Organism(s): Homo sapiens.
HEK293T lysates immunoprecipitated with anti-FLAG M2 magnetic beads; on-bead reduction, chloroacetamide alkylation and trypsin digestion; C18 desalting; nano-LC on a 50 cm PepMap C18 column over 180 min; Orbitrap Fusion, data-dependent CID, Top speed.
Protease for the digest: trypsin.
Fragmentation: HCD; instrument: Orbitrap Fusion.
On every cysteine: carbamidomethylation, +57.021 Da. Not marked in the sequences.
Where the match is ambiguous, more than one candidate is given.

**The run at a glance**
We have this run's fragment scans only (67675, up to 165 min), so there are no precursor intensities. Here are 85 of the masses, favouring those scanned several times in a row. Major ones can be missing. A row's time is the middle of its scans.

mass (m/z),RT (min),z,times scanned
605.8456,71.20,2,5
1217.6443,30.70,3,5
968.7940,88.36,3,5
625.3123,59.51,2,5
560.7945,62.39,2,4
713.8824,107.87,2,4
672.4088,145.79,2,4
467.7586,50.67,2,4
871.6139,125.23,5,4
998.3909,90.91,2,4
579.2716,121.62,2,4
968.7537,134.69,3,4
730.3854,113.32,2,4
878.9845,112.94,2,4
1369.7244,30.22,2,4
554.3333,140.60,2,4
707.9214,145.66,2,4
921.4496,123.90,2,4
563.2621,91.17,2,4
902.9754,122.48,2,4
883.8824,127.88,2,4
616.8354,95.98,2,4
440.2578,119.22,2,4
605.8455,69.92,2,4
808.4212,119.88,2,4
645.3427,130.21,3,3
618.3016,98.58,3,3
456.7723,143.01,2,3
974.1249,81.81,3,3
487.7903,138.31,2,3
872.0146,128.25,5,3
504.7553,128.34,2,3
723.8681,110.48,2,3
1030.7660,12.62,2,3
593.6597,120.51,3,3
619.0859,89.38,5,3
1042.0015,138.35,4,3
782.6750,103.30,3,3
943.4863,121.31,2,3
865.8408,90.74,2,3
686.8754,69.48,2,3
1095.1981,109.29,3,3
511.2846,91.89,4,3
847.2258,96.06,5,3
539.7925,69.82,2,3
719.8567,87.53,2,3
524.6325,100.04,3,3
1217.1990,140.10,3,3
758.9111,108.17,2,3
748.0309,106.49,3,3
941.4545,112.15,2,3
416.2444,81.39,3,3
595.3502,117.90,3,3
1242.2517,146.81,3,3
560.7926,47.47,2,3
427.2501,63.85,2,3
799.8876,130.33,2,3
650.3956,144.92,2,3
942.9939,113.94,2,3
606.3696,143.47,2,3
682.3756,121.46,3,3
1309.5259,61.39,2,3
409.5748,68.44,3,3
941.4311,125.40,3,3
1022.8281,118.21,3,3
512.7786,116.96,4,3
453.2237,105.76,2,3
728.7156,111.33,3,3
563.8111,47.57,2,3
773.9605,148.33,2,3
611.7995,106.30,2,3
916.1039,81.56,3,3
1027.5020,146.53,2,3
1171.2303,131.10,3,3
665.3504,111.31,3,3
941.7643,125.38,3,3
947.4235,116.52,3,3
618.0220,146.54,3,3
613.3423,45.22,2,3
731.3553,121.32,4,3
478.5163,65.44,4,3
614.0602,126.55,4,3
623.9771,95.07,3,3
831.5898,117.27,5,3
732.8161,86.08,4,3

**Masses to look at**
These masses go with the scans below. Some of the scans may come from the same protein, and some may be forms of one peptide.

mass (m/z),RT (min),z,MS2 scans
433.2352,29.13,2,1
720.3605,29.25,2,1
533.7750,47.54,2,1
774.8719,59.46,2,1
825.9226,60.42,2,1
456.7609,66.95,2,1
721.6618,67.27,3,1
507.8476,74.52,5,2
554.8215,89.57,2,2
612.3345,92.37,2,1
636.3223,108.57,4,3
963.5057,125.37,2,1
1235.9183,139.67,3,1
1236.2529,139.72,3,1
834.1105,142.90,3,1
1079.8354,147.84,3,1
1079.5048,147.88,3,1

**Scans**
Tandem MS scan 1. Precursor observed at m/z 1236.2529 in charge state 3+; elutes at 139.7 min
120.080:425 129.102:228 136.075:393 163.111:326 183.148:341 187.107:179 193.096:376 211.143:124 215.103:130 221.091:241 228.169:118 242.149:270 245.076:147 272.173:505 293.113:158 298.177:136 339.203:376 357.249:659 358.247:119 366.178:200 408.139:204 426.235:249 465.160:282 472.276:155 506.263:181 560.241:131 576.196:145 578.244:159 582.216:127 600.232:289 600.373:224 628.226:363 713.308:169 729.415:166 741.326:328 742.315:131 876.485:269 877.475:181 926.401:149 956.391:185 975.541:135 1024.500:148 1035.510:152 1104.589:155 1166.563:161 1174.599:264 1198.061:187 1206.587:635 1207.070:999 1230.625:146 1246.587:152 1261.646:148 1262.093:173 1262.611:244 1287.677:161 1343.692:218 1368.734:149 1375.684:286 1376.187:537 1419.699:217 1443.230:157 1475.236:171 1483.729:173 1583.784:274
Sequence: GYEDYLQSPLQPLM[Oxidation]DN[Deamidated]LESQTYEVFEKDPIK - likely; else GYEDYLQSPLQ[Deamidated]PLM[Oxidation]DNLESQTYEVFEKDPIK - unlikely; else GYEDYLQSPLQPLM[Oxidation]DNLESQTYEVFEKDPIK as its M+1 isotope - unlikely
Annotated peaks (best match): 120.080 F immonium, 129.102 y1-H2O, 136.075 Y immonium, 183.148 internal PL-CO, 193.096 a2, 211.143 internal PL, 221.091 b2, 242.149 internal LQ, 245.076 internal ED, 293.113 internal YE, 298.177 internal SPL, 339.203 internal PLQ, 357.249 y3, 408.139 internal YED, 426.235 internal LQSP, 465.160 b4, 472.276 y4, 600.232 a5, 600.373 y5, 628.226 b5, 729.415 y6, 876.485 y7, 956.391 b8, 975.541 y8, 1104.589 y9, 1198.061 y20-H2O++, 1207.070 y20++, 1262.093 y21-H2O++, 1262.611 y21-NH3++, 1376.187 y23++, 1419.699 y24++, 1475.236 y25-NH3++, 1483.729 y25++, 1583.784 y13

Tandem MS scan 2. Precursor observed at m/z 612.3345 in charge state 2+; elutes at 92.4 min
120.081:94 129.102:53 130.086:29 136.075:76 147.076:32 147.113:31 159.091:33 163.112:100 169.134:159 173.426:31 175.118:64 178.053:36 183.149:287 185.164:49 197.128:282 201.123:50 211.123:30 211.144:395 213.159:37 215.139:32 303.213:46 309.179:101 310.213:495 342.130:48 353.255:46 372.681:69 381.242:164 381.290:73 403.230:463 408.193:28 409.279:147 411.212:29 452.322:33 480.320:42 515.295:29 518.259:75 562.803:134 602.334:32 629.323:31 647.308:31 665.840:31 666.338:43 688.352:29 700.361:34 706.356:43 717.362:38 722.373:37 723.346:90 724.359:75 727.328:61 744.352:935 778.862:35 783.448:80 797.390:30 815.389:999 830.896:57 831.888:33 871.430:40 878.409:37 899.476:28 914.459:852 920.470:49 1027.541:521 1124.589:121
Sequence: VPLVAPEDLRD - confident
Annotated peaks: 169.134 a2, 183.149 internal PL-CO, 185.164 internal LV-CO, 197.128 b2, 211.144 internal PL, 213.159 internal LV, 310.213 b3, 342.130 internal PED, 372.681 y6++, 403.230 y3, 408.193 y7++, 409.279 b4, 452.322 a5, 480.320 b5, 518.259 y4, 562.803 y10++, 647.308 y5, 727.328 y6-NH3, 744.352 y6, 797.390 y7-H2O, 815.389 y7, 914.459 y8, 1027.541 y9, 1124.589 y10

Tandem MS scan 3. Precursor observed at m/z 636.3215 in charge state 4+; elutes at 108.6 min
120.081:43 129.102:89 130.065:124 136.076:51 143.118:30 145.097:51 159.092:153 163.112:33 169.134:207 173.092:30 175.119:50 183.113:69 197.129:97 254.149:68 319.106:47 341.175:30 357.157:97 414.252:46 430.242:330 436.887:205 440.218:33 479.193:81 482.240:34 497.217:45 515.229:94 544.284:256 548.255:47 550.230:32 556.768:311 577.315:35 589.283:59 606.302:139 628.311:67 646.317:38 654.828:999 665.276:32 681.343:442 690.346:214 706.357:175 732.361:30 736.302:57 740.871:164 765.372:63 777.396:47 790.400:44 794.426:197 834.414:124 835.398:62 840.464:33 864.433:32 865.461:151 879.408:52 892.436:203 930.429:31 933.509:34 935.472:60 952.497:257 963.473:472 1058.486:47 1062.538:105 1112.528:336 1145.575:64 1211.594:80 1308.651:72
Sequence: KVWYEWAVTAPVCSAIHNPTGR - confident
Annotated peaks: 136.076 Y immonium, 145.097 internal TA-CO, 159.092 W immonium, 169.134 internal PV-CO, 173.092 internal TA, 175.119 y1, 197.129 internal PV, 319.106 internal CSA, 341.175 y6++, 357.157 internal PVC, 414.252 b3, 430.242 y4, 436.887 y12+++, 479.193 internal WYE, 482.240 b7++, 515.229 internal PVCSA, 544.284 y5, 548.255 y10-NH3++, 550.230 internal YEWA, 556.768 y10++, 577.315 b4, 606.302 y11++, 628.311 internal PVCSAI, 646.317 y12-NH3++, 654.828 y12++, 665.276 internal WYEW, 681.343 y6, 690.346 y13++, 706.357 b5, 732.361 y14-NH3++, 740.871 y14++, 777.396 y7-NH3, 790.400 y15++, 794.426 y7, 865.461 y8, 892.436 b6, 935.472 y9-NH3, 952.497 y9, 963.473 b7, 1062.538 b8, 1112.528 y10, 1145.575 b9-H2O, 1211.594 y11, 1308.651 y12

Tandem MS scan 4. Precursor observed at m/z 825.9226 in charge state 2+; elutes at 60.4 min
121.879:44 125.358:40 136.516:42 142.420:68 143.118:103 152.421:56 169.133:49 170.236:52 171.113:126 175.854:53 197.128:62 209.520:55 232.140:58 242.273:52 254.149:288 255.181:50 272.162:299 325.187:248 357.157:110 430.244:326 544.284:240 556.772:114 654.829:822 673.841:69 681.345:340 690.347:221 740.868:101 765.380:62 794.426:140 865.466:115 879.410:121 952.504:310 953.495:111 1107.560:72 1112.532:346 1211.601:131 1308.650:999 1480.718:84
Compared with scan 3, the neutral mass is about 891.43 Da lighter. Recurring here: that scan's y9, y10, y10++, y11, y12, y12++, y13++ and y14++. Moved by the same mass: that scan's b8 to 171.113 (b2 here).
Sequence: AVTAPVCSAIHNPTGR - confident
Annotated peaks: 143.118 a2, 169.133 internal PV-CO, 171.113 b2, 197.128 internal PV, 232.140 y2, 254.149 b3-H2O, 272.162 b3, 325.187 b4-H2O, 357.157 internal PVC, 430.244 y4, 544.284 y5, 556.772 y10++, 654.829 y12++, 681.345 y6, 690.347 y13++, 740.868 y14++, 794.426 y7, 865.466 y8, 952.504 y9, 1107.560 b11, 1112.532 y10, 1211.601 y11, 1308.650 y12, 1480.718 y14

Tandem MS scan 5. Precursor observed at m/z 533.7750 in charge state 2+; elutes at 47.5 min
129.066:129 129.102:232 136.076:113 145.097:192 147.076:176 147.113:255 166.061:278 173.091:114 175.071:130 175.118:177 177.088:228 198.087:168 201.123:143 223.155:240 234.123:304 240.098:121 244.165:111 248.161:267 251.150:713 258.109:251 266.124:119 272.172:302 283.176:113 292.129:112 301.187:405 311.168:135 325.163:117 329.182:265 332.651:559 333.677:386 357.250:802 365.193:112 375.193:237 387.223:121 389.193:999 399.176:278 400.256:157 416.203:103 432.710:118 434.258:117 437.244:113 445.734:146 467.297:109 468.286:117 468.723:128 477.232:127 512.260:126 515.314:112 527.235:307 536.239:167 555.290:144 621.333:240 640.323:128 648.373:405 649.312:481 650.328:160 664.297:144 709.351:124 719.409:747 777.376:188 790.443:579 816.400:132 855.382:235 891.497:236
Sequence: LHNFHQLSA - confident
Annotated peaks: 177.088 y2, 223.155 a2, 251.150 b2, 311.168 internal QLS-H2O, 325.163 b5++, 329.182 internal QLS, 365.193 b3, 389.193 b6++, 399.176 internal HNF, 445.734 b7++, 468.723 y8-NH3++, 477.232 y8++, 512.260 b4, 527.235 internal NFHQ, 536.239 internal HNFH, 555.290 y5, 649.312 b5, 777.376 b6, 816.400 y7

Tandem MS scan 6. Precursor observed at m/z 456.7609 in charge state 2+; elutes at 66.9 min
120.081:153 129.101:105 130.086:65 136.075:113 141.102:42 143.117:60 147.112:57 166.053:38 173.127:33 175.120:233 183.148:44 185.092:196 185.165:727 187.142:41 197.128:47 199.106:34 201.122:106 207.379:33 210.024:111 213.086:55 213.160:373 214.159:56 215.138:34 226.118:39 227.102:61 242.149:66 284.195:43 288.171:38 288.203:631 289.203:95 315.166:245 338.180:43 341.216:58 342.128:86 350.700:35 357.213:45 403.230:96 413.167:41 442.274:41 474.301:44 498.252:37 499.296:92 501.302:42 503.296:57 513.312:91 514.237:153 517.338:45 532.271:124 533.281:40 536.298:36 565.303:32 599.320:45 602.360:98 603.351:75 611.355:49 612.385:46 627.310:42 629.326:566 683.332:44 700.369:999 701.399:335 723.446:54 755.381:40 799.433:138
Sequence: LVAPEDLR - confident
Annotated peaks: 175.120 y1, 185.165 a2, 213.160 b2, 227.102 internal PE, 284.195 b3, 288.203 y2, 315.166 y5++, 342.128 internal PED, 403.230 y3, 413.167 internal APED, 532.271 y4, 629.326 y5, 683.332 y6-NH3, 700.369 y6, 799.433 y7

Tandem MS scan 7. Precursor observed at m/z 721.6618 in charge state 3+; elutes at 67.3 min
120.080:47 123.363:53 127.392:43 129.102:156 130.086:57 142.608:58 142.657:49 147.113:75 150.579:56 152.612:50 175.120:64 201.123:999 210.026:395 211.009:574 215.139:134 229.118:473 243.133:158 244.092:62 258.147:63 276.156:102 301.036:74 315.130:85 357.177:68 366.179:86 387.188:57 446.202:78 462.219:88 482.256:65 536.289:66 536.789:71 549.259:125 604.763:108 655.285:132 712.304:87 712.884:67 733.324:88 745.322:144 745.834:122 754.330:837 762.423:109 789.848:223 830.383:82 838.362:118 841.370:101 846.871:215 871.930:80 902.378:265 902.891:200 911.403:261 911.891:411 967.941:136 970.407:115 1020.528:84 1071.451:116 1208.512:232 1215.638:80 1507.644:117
Sequence: DIIENAPTTHTEEYSGEEK - confident
Annotated peaks: 129.102 y1-H2O, 130.086 y1-NH3, 147.113 y1, 201.123 a2, 215.139 internal IE-CO, 229.118 b2, 243.133 internal IE, 244.092 internal EN, 258.147 y2-H2O, 276.156 y2, 315.130 internal ENA, 357.177 internal IEN, 387.188 y3-H2O, 462.219 y4, 549.259 y5, 604.763 y10++, 655.285 y11++, 712.304 y6, 745.322 y13-H2O++, 754.330 y13++, 789.848 y14++, 838.362 y15-NH3++, 841.370 y7, 846.871 y15++, 902.378 y16-H2O++, 902.891 y16-NH3++, 911.403 y16++, 967.941 y17++, 970.407 y8, 1071.451 y9, 1208.512 y10, 1507.644 y13

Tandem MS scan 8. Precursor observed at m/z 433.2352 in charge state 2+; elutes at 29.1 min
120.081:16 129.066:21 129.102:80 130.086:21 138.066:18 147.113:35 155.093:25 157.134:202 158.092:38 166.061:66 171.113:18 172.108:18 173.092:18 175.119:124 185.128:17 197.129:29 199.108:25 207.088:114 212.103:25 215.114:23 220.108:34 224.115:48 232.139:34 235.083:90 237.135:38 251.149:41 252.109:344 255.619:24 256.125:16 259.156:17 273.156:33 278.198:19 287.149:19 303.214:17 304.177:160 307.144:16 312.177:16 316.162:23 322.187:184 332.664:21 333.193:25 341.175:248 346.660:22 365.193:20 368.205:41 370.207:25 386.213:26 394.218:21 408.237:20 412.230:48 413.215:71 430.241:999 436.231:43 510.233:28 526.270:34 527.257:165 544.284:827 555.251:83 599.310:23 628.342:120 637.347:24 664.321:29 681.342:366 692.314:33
Against scan 4, the neutral mass is about 785.37 Da lighter. The peaks in common include that scan's y2, y4, y5 and y6. Moved by the same mass: that scan's b11 to 322.187 (b3 here).
Sequence: AIHNPTGR - confident
Annotated peaks: 157.134 a2, 158.092 y1-NH3, 171.113 internal PT-CO, 175.119 y1, 185.128 b2, 199.108 internal PT, 212.103 internal NP, 215.114 y2-NH3, 224.115 internal HN-CO, 232.139 y2, 251.149 internal IH, 252.109 internal HN, 304.177 b3-H2O, 316.162 y3-NH3, 322.187 b3, 332.664 y6-NH3++, 341.175 y6++, 365.193 internal IHN, 408.237 a4, 412.230 y4-H2O, 413.215 y4-NH3, 430.241 y4, 436.231 b4, 526.270 y5-H2O, 527.257 y5-NH3, 544.284 y5, 664.321 y6-NH3, 681.342 y6

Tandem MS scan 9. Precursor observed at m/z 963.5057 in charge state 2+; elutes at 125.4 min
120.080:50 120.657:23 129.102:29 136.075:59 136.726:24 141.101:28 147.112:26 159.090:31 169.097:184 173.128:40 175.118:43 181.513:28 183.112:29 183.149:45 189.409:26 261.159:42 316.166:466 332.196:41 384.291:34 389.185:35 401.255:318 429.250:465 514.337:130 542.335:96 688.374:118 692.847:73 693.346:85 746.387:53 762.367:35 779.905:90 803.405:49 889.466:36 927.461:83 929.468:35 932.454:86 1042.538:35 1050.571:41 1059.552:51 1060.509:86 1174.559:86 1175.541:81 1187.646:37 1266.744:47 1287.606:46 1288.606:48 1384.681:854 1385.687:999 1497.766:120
Sequence: PAFLLPLNQEDNTNLAR - confident
Annotated peaks: 120.080 F immonium, 141.101 a2, 169.097 b2, 175.118 y1, 261.159 internal FL, 316.166 b3, 332.196 internal AFL, 401.255 a4, 429.250 b4, 514.337 a5, 542.335 b5, 688.374 y6, 692.847 y12++, 693.346 y12++ isotope, 803.405 y7, 932.454 y8, 1060.509 y9, 1174.559 y10, 1384.681 y12, 1385.687 y12 isotope, 1497.766 y13

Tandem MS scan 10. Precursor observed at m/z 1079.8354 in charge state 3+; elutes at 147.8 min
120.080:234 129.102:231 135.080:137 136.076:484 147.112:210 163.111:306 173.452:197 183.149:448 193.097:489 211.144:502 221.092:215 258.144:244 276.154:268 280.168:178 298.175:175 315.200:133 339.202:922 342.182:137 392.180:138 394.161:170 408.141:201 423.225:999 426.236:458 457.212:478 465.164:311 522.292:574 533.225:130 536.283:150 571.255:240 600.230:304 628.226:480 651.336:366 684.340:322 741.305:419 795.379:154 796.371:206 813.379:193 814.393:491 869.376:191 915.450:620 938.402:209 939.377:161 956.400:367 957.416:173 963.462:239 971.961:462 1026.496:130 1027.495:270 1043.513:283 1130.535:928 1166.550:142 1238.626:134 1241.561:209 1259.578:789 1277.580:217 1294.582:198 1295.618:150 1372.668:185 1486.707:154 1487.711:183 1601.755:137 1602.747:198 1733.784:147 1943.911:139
Sequence: GYEDYLQSPLQPLMDNLESQTYEVFEK as its M+1 isotope - probable
Annotated peaks: 120.080 F immonium, 129.102 y1-H2O, 136.076 Y immonium, 147.112 y1, 183.149 internal PL-CO, 193.097 a2, 211.144 internal PL, 221.092 b2, 258.144 y2-H2O, 276.154 y2, 280.168 internal SPL-H2O, 298.175 internal SPL, 339.202 internal PLQ, 392.180 internal DYL, 394.161 internal TYE, 408.141 internal YED, 423.225 y3, 426.236 internal LQSP, 457.212 internal PLMD, 465.164 b4, 522.292 y4, 571.255 internal PLMDN, 600.230 a5, 628.226 b5, 651.336 y5, 684.340 internal PLMDNL, 741.305 b6, 814.393 y6, 869.376 b7, 915.450 y7, 938.402 b8-H2O, 939.377 b8-NH3, 956.400 b8, 963.462 y16-NH3++, 971.961 y16++, 1026.496 y8-NH3, 1027.495 y17-NH3++, 1043.513 y8, 1130.535 y9, 1166.550 b10, 1241.561 y10-H2O, 1259.578 y10, 1277.580 b11-NH3, 1294.582 b11, 1372.668 y11, 1486.707 y12, 1487.711 b13-NH3, 1601.755 y13, 1602.747 y13 isotope, 1733.784 b15-NH3

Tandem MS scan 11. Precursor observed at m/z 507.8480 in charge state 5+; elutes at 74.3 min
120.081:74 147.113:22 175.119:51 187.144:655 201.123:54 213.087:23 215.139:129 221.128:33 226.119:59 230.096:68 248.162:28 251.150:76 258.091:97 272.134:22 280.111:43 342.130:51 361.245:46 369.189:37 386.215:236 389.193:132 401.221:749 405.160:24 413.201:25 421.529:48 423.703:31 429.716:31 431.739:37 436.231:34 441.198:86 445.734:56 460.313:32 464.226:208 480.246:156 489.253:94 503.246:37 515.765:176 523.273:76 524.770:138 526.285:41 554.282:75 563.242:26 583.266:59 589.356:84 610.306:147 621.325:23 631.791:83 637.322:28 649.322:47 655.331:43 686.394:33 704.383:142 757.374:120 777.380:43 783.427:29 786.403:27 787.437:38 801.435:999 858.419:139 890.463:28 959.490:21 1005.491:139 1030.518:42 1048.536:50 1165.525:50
Relative to scan 5, this peptide measures about 1468.67 Da heavier. Recurring here: that scan's b2, b5, b6, b6++ and b7++.
Sequence: LHNFHQLSAPQPCFTFSHPNR - confident
Annotated peaks: 120.081 F immonium, 175.119 y1, 251.150 b2, 272.134 y2-NH3, 369.189 y3-NH3, 386.215 y3, 389.193 b6++, 405.160 internal PCF, 421.529 y10+++, 429.716 y7++, 445.734 b7++, 480.246 b8-H2O++, 489.253 b8++, 503.246 y8++, 515.765 b9-H2O++, 523.273 y4, 524.770 b9++, 583.266 y9++, 610.306 y5, 621.325 a5, 631.791 y10++, 637.322 b11++, 649.322 b5, 757.374 y6, 777.380 b6, 858.419 y7, 890.463 b7, 959.490 b8-H2O, 1005.491 y8, 1030.518 b9-H2O, 1048.536 b9, 1165.525 y9
Further peaks fit a co-eluting peptide: TLPDEVLTK (2+, m/z 508.29): 147.113 y1, 215.139 b2, 248.162 y2, 361.245 y3, 460.313 y4, 589.356 y5, 655.331 b6, 704.383 y6, 801.435 y7

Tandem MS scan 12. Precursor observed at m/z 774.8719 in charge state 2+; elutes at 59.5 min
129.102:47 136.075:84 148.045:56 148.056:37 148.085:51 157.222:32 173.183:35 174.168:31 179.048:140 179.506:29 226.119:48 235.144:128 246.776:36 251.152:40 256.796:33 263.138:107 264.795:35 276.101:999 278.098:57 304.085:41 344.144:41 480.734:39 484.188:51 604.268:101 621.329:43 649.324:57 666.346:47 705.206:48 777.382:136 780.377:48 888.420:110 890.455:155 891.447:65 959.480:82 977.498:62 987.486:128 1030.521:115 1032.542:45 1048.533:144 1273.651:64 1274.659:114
Against scan 5, this peptide measures about 482.19 Da heavier. The peaks in common include scan 5's b2, b5 and b6.
Sequence: LHNFHQLSAPQPC - confident
Annotated peaks: 179.048 y1, 226.119 internal PQ, 251.152 b2, 276.101 y2, 480.734 b8-NH3++, 484.188 y4-NH3, 621.329 a5, 649.324 b5, 777.382 b6, 890.455 b7, 959.480 b8-H2O, 977.498 b8, 1030.521 b9-H2O, 1048.533 b9, 1273.651 b11

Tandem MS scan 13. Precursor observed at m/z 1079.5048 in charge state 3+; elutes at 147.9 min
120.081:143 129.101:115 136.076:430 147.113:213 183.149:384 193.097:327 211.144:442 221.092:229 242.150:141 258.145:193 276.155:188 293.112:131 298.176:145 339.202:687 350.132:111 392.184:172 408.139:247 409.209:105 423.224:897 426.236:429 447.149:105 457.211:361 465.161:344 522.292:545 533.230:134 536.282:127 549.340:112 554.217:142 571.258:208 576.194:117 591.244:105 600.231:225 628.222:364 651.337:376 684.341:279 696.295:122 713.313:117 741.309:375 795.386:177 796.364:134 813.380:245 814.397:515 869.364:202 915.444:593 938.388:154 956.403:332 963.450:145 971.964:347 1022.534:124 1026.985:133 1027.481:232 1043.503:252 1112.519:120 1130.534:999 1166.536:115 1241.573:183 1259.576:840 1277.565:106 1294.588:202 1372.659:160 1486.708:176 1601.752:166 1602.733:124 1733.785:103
Sequence: GYEDYLQSPLQPLMDNLESQTYEVFEK - confident
Annotated peaks: 120.081 F immonium, 129.101 y1-H2O, 136.076 Y immonium, 147.113 y1, 183.149 internal PL-CO, 193.097 a2, 211.144 internal PL, 221.092 b2, 242.150 internal LQ, 258.145 y2-H2O, 276.155 y2, 293.112 internal YE, 298.176 internal SPL, 339.202 internal PLQ, 350.132 b3, 392.184 internal DYL, 408.139 internal YED, 423.224 y3, 426.236 internal LQSP, 447.149 b4-H2O, 457.211 internal PLMD, 465.161 b4, 522.292 y4, 549.340 internal PLQPL, 571.258 internal PLMDN, 600.231 a5, 628.222 b5, 651.337 y5, 684.341 internal PLMDNL, 713.313 a6, 741.309 b6, 814.397 y6, 869.364 b7, 915.444 y7, 938.388 b8-H2O, 956.403 b8, 963.450 y16-NH3++, 971.964 y16++, 1026.985 y17-H2O++, 1027.481 y17-NH3++, 1043.503 y8, 1112.519 y9-H2O, 1130.534 y9, 1166.536 b10, 1241.573 y10-H2O, 1259.576 y10, 1277.565 b11-NH3, 1294.588 b11, 1372.659 y11, 1486.708 y12, 1733.785 b15-NH3

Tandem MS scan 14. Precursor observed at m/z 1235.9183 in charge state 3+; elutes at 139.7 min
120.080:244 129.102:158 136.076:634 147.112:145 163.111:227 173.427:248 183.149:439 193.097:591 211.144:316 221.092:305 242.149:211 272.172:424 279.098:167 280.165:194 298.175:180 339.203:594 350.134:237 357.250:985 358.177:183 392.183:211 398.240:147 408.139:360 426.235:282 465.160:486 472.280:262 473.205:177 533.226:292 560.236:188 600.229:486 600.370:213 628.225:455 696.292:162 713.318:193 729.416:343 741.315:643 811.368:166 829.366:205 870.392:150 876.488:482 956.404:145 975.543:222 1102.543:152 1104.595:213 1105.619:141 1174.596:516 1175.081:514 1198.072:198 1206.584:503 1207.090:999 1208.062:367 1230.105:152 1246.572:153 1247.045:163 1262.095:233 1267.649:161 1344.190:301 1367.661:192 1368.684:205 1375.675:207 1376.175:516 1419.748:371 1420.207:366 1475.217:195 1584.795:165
Against scan 13, the neutral mass is about 469.24 Da heavier. Recurring here: scan 13's b2, b3, b4, b5, b6, b8 and y1. Shifted by that mass, divided by the ion's charge: that scan's y16++ to 1206.584 (y20++ here).
Sequence: GYEDYLQSPLQPLM[Oxidation]DNLESQTYEVFEKDPIK - confident
Annotated peaks: 120.080 F immonium, 129.102 y1-H2O, 136.076 Y immonium, 147.112 y1, 183.149 internal PL-CO, 193.097 a2, 211.144 internal PL, 221.092 b2, 242.149 internal LQ, 279.098 internal DY, 280.165 internal SPL-H2O, 298.175 internal SPL, 339.203 internal PLQ, 350.134 b3, 357.250 y3, 358.177 internal PLM[Oxidation], 392.183 internal DYL, 408.139 internal YED, 426.235 internal LQSP, 465.160 b4, 472.280 y4, 473.205 internal PLM[Oxidation]D, 600.229 a5, 600.370 y5, 628.225 b5, 713.318 a6, 729.416 y6, 741.315 b6, 876.488 y7, 956.404 b8, 975.543 y8, 1104.595 y9, 1198.072 y20-NH3++, 1206.584 y20++, 1207.090 y20++ isotope, 1262.095 y21-NH3++, 1267.649 y10, 1368.684 y11, 1375.675 y23++, 1376.175 y23++ isotope

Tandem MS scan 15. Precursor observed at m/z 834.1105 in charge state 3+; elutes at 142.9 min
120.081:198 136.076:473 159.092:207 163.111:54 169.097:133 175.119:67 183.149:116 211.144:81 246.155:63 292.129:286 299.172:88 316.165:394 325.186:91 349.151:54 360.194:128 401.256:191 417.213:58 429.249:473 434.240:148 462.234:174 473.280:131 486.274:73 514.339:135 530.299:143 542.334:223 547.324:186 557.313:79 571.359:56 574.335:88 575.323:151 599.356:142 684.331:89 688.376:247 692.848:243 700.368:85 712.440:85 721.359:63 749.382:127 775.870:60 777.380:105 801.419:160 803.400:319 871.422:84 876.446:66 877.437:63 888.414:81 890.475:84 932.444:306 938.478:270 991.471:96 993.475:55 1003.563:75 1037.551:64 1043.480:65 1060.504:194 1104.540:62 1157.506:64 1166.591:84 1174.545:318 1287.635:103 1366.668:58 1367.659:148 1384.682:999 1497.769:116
Compared with scan 9, the neutral mass is about 574.31 Da heavier. Shared peaks include that scan's y6, y7, y8, y9, y10, y12, y12++ and y13. Shifted by that mass: scan 9's b3 to 890.475 (b9 here), b4 to 1003.563 (b10 here).
Sequence: GAYLGLPAFLLPLNQEDNTNLAR - confident
Annotated peaks: 120.081 F immonium, 136.076 Y immonium, 169.097 internal PA, 175.119 y1, 183.149 internal LP-CO, 211.144 internal LP, 246.155 y2, 292.129 b3, 299.172 internal NLA, 316.165 internal PAF, 325.186 internal PLN, 429.249 internal LPAF, 434.240 a5, 462.234 b5, 473.280 y4, 542.334 internal PAFLL, 547.324 a6, 557.313 b6-H2O, 574.335 y5, 575.323 b6, 684.331 y12-NH3++, 688.376 y6, 692.848 y12++, 749.382 y13++, 803.400 y7, 890.475 b9, 932.444 y8, 1003.563 b10, 1043.480 y9-NH3, 1060.504 y9, 1157.506 y10-NH3, 1174.545 y10, 1287.635 y11, 1366.668 y12-H2O, 1367.659 y12-NH3, 1384.682 y12, 1497.769 y13

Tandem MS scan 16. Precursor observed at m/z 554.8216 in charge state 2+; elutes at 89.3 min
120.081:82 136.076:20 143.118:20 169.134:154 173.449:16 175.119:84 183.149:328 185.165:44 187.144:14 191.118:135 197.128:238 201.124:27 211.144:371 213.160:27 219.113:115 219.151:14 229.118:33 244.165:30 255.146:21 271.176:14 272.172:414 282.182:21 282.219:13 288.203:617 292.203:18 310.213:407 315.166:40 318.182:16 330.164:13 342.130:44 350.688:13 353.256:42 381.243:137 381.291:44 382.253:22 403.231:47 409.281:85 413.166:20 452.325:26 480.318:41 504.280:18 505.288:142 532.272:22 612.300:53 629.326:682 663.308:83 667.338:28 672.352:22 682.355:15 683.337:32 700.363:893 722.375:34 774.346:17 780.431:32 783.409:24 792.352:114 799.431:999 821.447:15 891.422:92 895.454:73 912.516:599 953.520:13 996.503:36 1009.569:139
Relative to scan 2, this peptide measures about 115.03 Da lighter. Shared peaks include that scan's b2, b3, b4 and b5. Moved by the same mass, divided by the ion's charge: that scan's y3 to 288.203 (y2 here), y4 to 403.231 (y3 here), y5 to 532.272 (y4 here), y6 to 629.326 (y5 here), y6++ to 315.166 (y5++ here).
Sequence: VPLVAPEDLR - confident
Annotated peaks: 169.134 a2, 175.119 y1, 183.149 internal PL-CO, 185.165 internal LV-CO, 197.128 b2, 201.124 internal DL-CO, 211.144 internal PL, 213.160 internal LV, 229.118 internal DL, 271.176 y2-NH3, 282.219 a3, 288.203 y2, 292.203 b3-H2O, 310.213 b3, 315.166 y5++, 342.130 internal PED, 350.688 y6++, 403.231 y3, 409.281 b4, 413.166 internal APED, 452.325 a5, 480.318 b5, 505.288 y9++, 532.272 y4, 612.300 y5-NH3, 629.326 y5, 682.355 y6-H2O, 683.337 y6-NH3, 700.363 y6, 799.431 y7, 821.447 b8, 912.516 y8, 1009.569 y9

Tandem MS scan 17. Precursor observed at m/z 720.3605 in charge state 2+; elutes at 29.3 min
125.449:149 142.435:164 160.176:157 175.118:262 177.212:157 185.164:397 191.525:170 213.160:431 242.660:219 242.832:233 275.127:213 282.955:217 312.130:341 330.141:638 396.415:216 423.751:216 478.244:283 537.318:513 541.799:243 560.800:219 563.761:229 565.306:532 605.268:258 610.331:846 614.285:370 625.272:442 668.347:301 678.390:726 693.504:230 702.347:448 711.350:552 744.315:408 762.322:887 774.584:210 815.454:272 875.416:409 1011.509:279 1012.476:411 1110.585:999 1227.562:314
Sequence: VLTNHIHTGHHSS - confident
Annotated peaks: 185.164 a2, 213.160 b2, 275.127 internal HH, 312.130 y3-H2O, 330.141 y3, 537.318 a5, 563.761 y10++, 565.306 b5, 605.268 y11-H2O++, 614.285 y11++, 625.272 y6, 678.390 b6, 711.350 parent-H2O++, 744.315 y7-H2O, 762.322 y7, 815.454 b7, 875.416 y8, 1012.476 y9, 1110.585 b10, 1227.562 y11

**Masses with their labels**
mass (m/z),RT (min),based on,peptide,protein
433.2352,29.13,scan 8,AIHNPTGR,PRMT5
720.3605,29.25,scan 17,VLTNHIHTGHHSS,PRMT5
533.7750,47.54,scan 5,LHNFHQLSA,PRMT5
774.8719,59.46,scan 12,LHNFHQLSAPQPC,PRMT5
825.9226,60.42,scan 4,AVTAPVCSAIHNPTGR,PRMT5
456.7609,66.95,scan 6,LVAPEDLR,PRMT5
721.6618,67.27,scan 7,DIIENAPTTHTEEYSGEEK,PRMT5
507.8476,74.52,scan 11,LHNFHQLSAPQPCFTFSHPNR,PRMT5
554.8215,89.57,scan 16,VPLVAPEDLR,PRMT5
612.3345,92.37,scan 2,VPLVAPEDLRD,PRMT5
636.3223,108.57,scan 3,KVWYEWAVTAPVCSAIHNPTGR,PRMT5
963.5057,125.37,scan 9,PAFLLPLNQEDNTNLAR,PRMT5
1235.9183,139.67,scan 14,GYEDYLQSPLQPLM[Oxidation]DNLESQTYEVFEKDPIK,PRMT5
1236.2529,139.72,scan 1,GYEDYLQSPLQPLM[Oxidation]DN[Deamidated]LESQTYEVFEKDPIK (modification uncertain),PRMT5
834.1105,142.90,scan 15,GAYLGLPAFLLPLNQEDNTNLAR,PRMT5
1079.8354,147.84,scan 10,GYEDYLQSPLQPLMDNLESQTYEVFEK as its M+1 isotope,PRMT5
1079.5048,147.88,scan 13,GYEDYLQSPLQPLMDNLESQTYEVFEK,PRMT5

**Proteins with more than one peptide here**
- Scans 1, 2, 3, 4, 5, 6, 7, 8, 9, 10, 11, 12, 13, 14, 15, 16 and 17: 15 peptides of Protein arginine N-methyltransferase 5 (PRMT5, O14744). These scans cover residues 114-149, 155-184, 303-333, 506-526 and 610-631 of its 637 residues.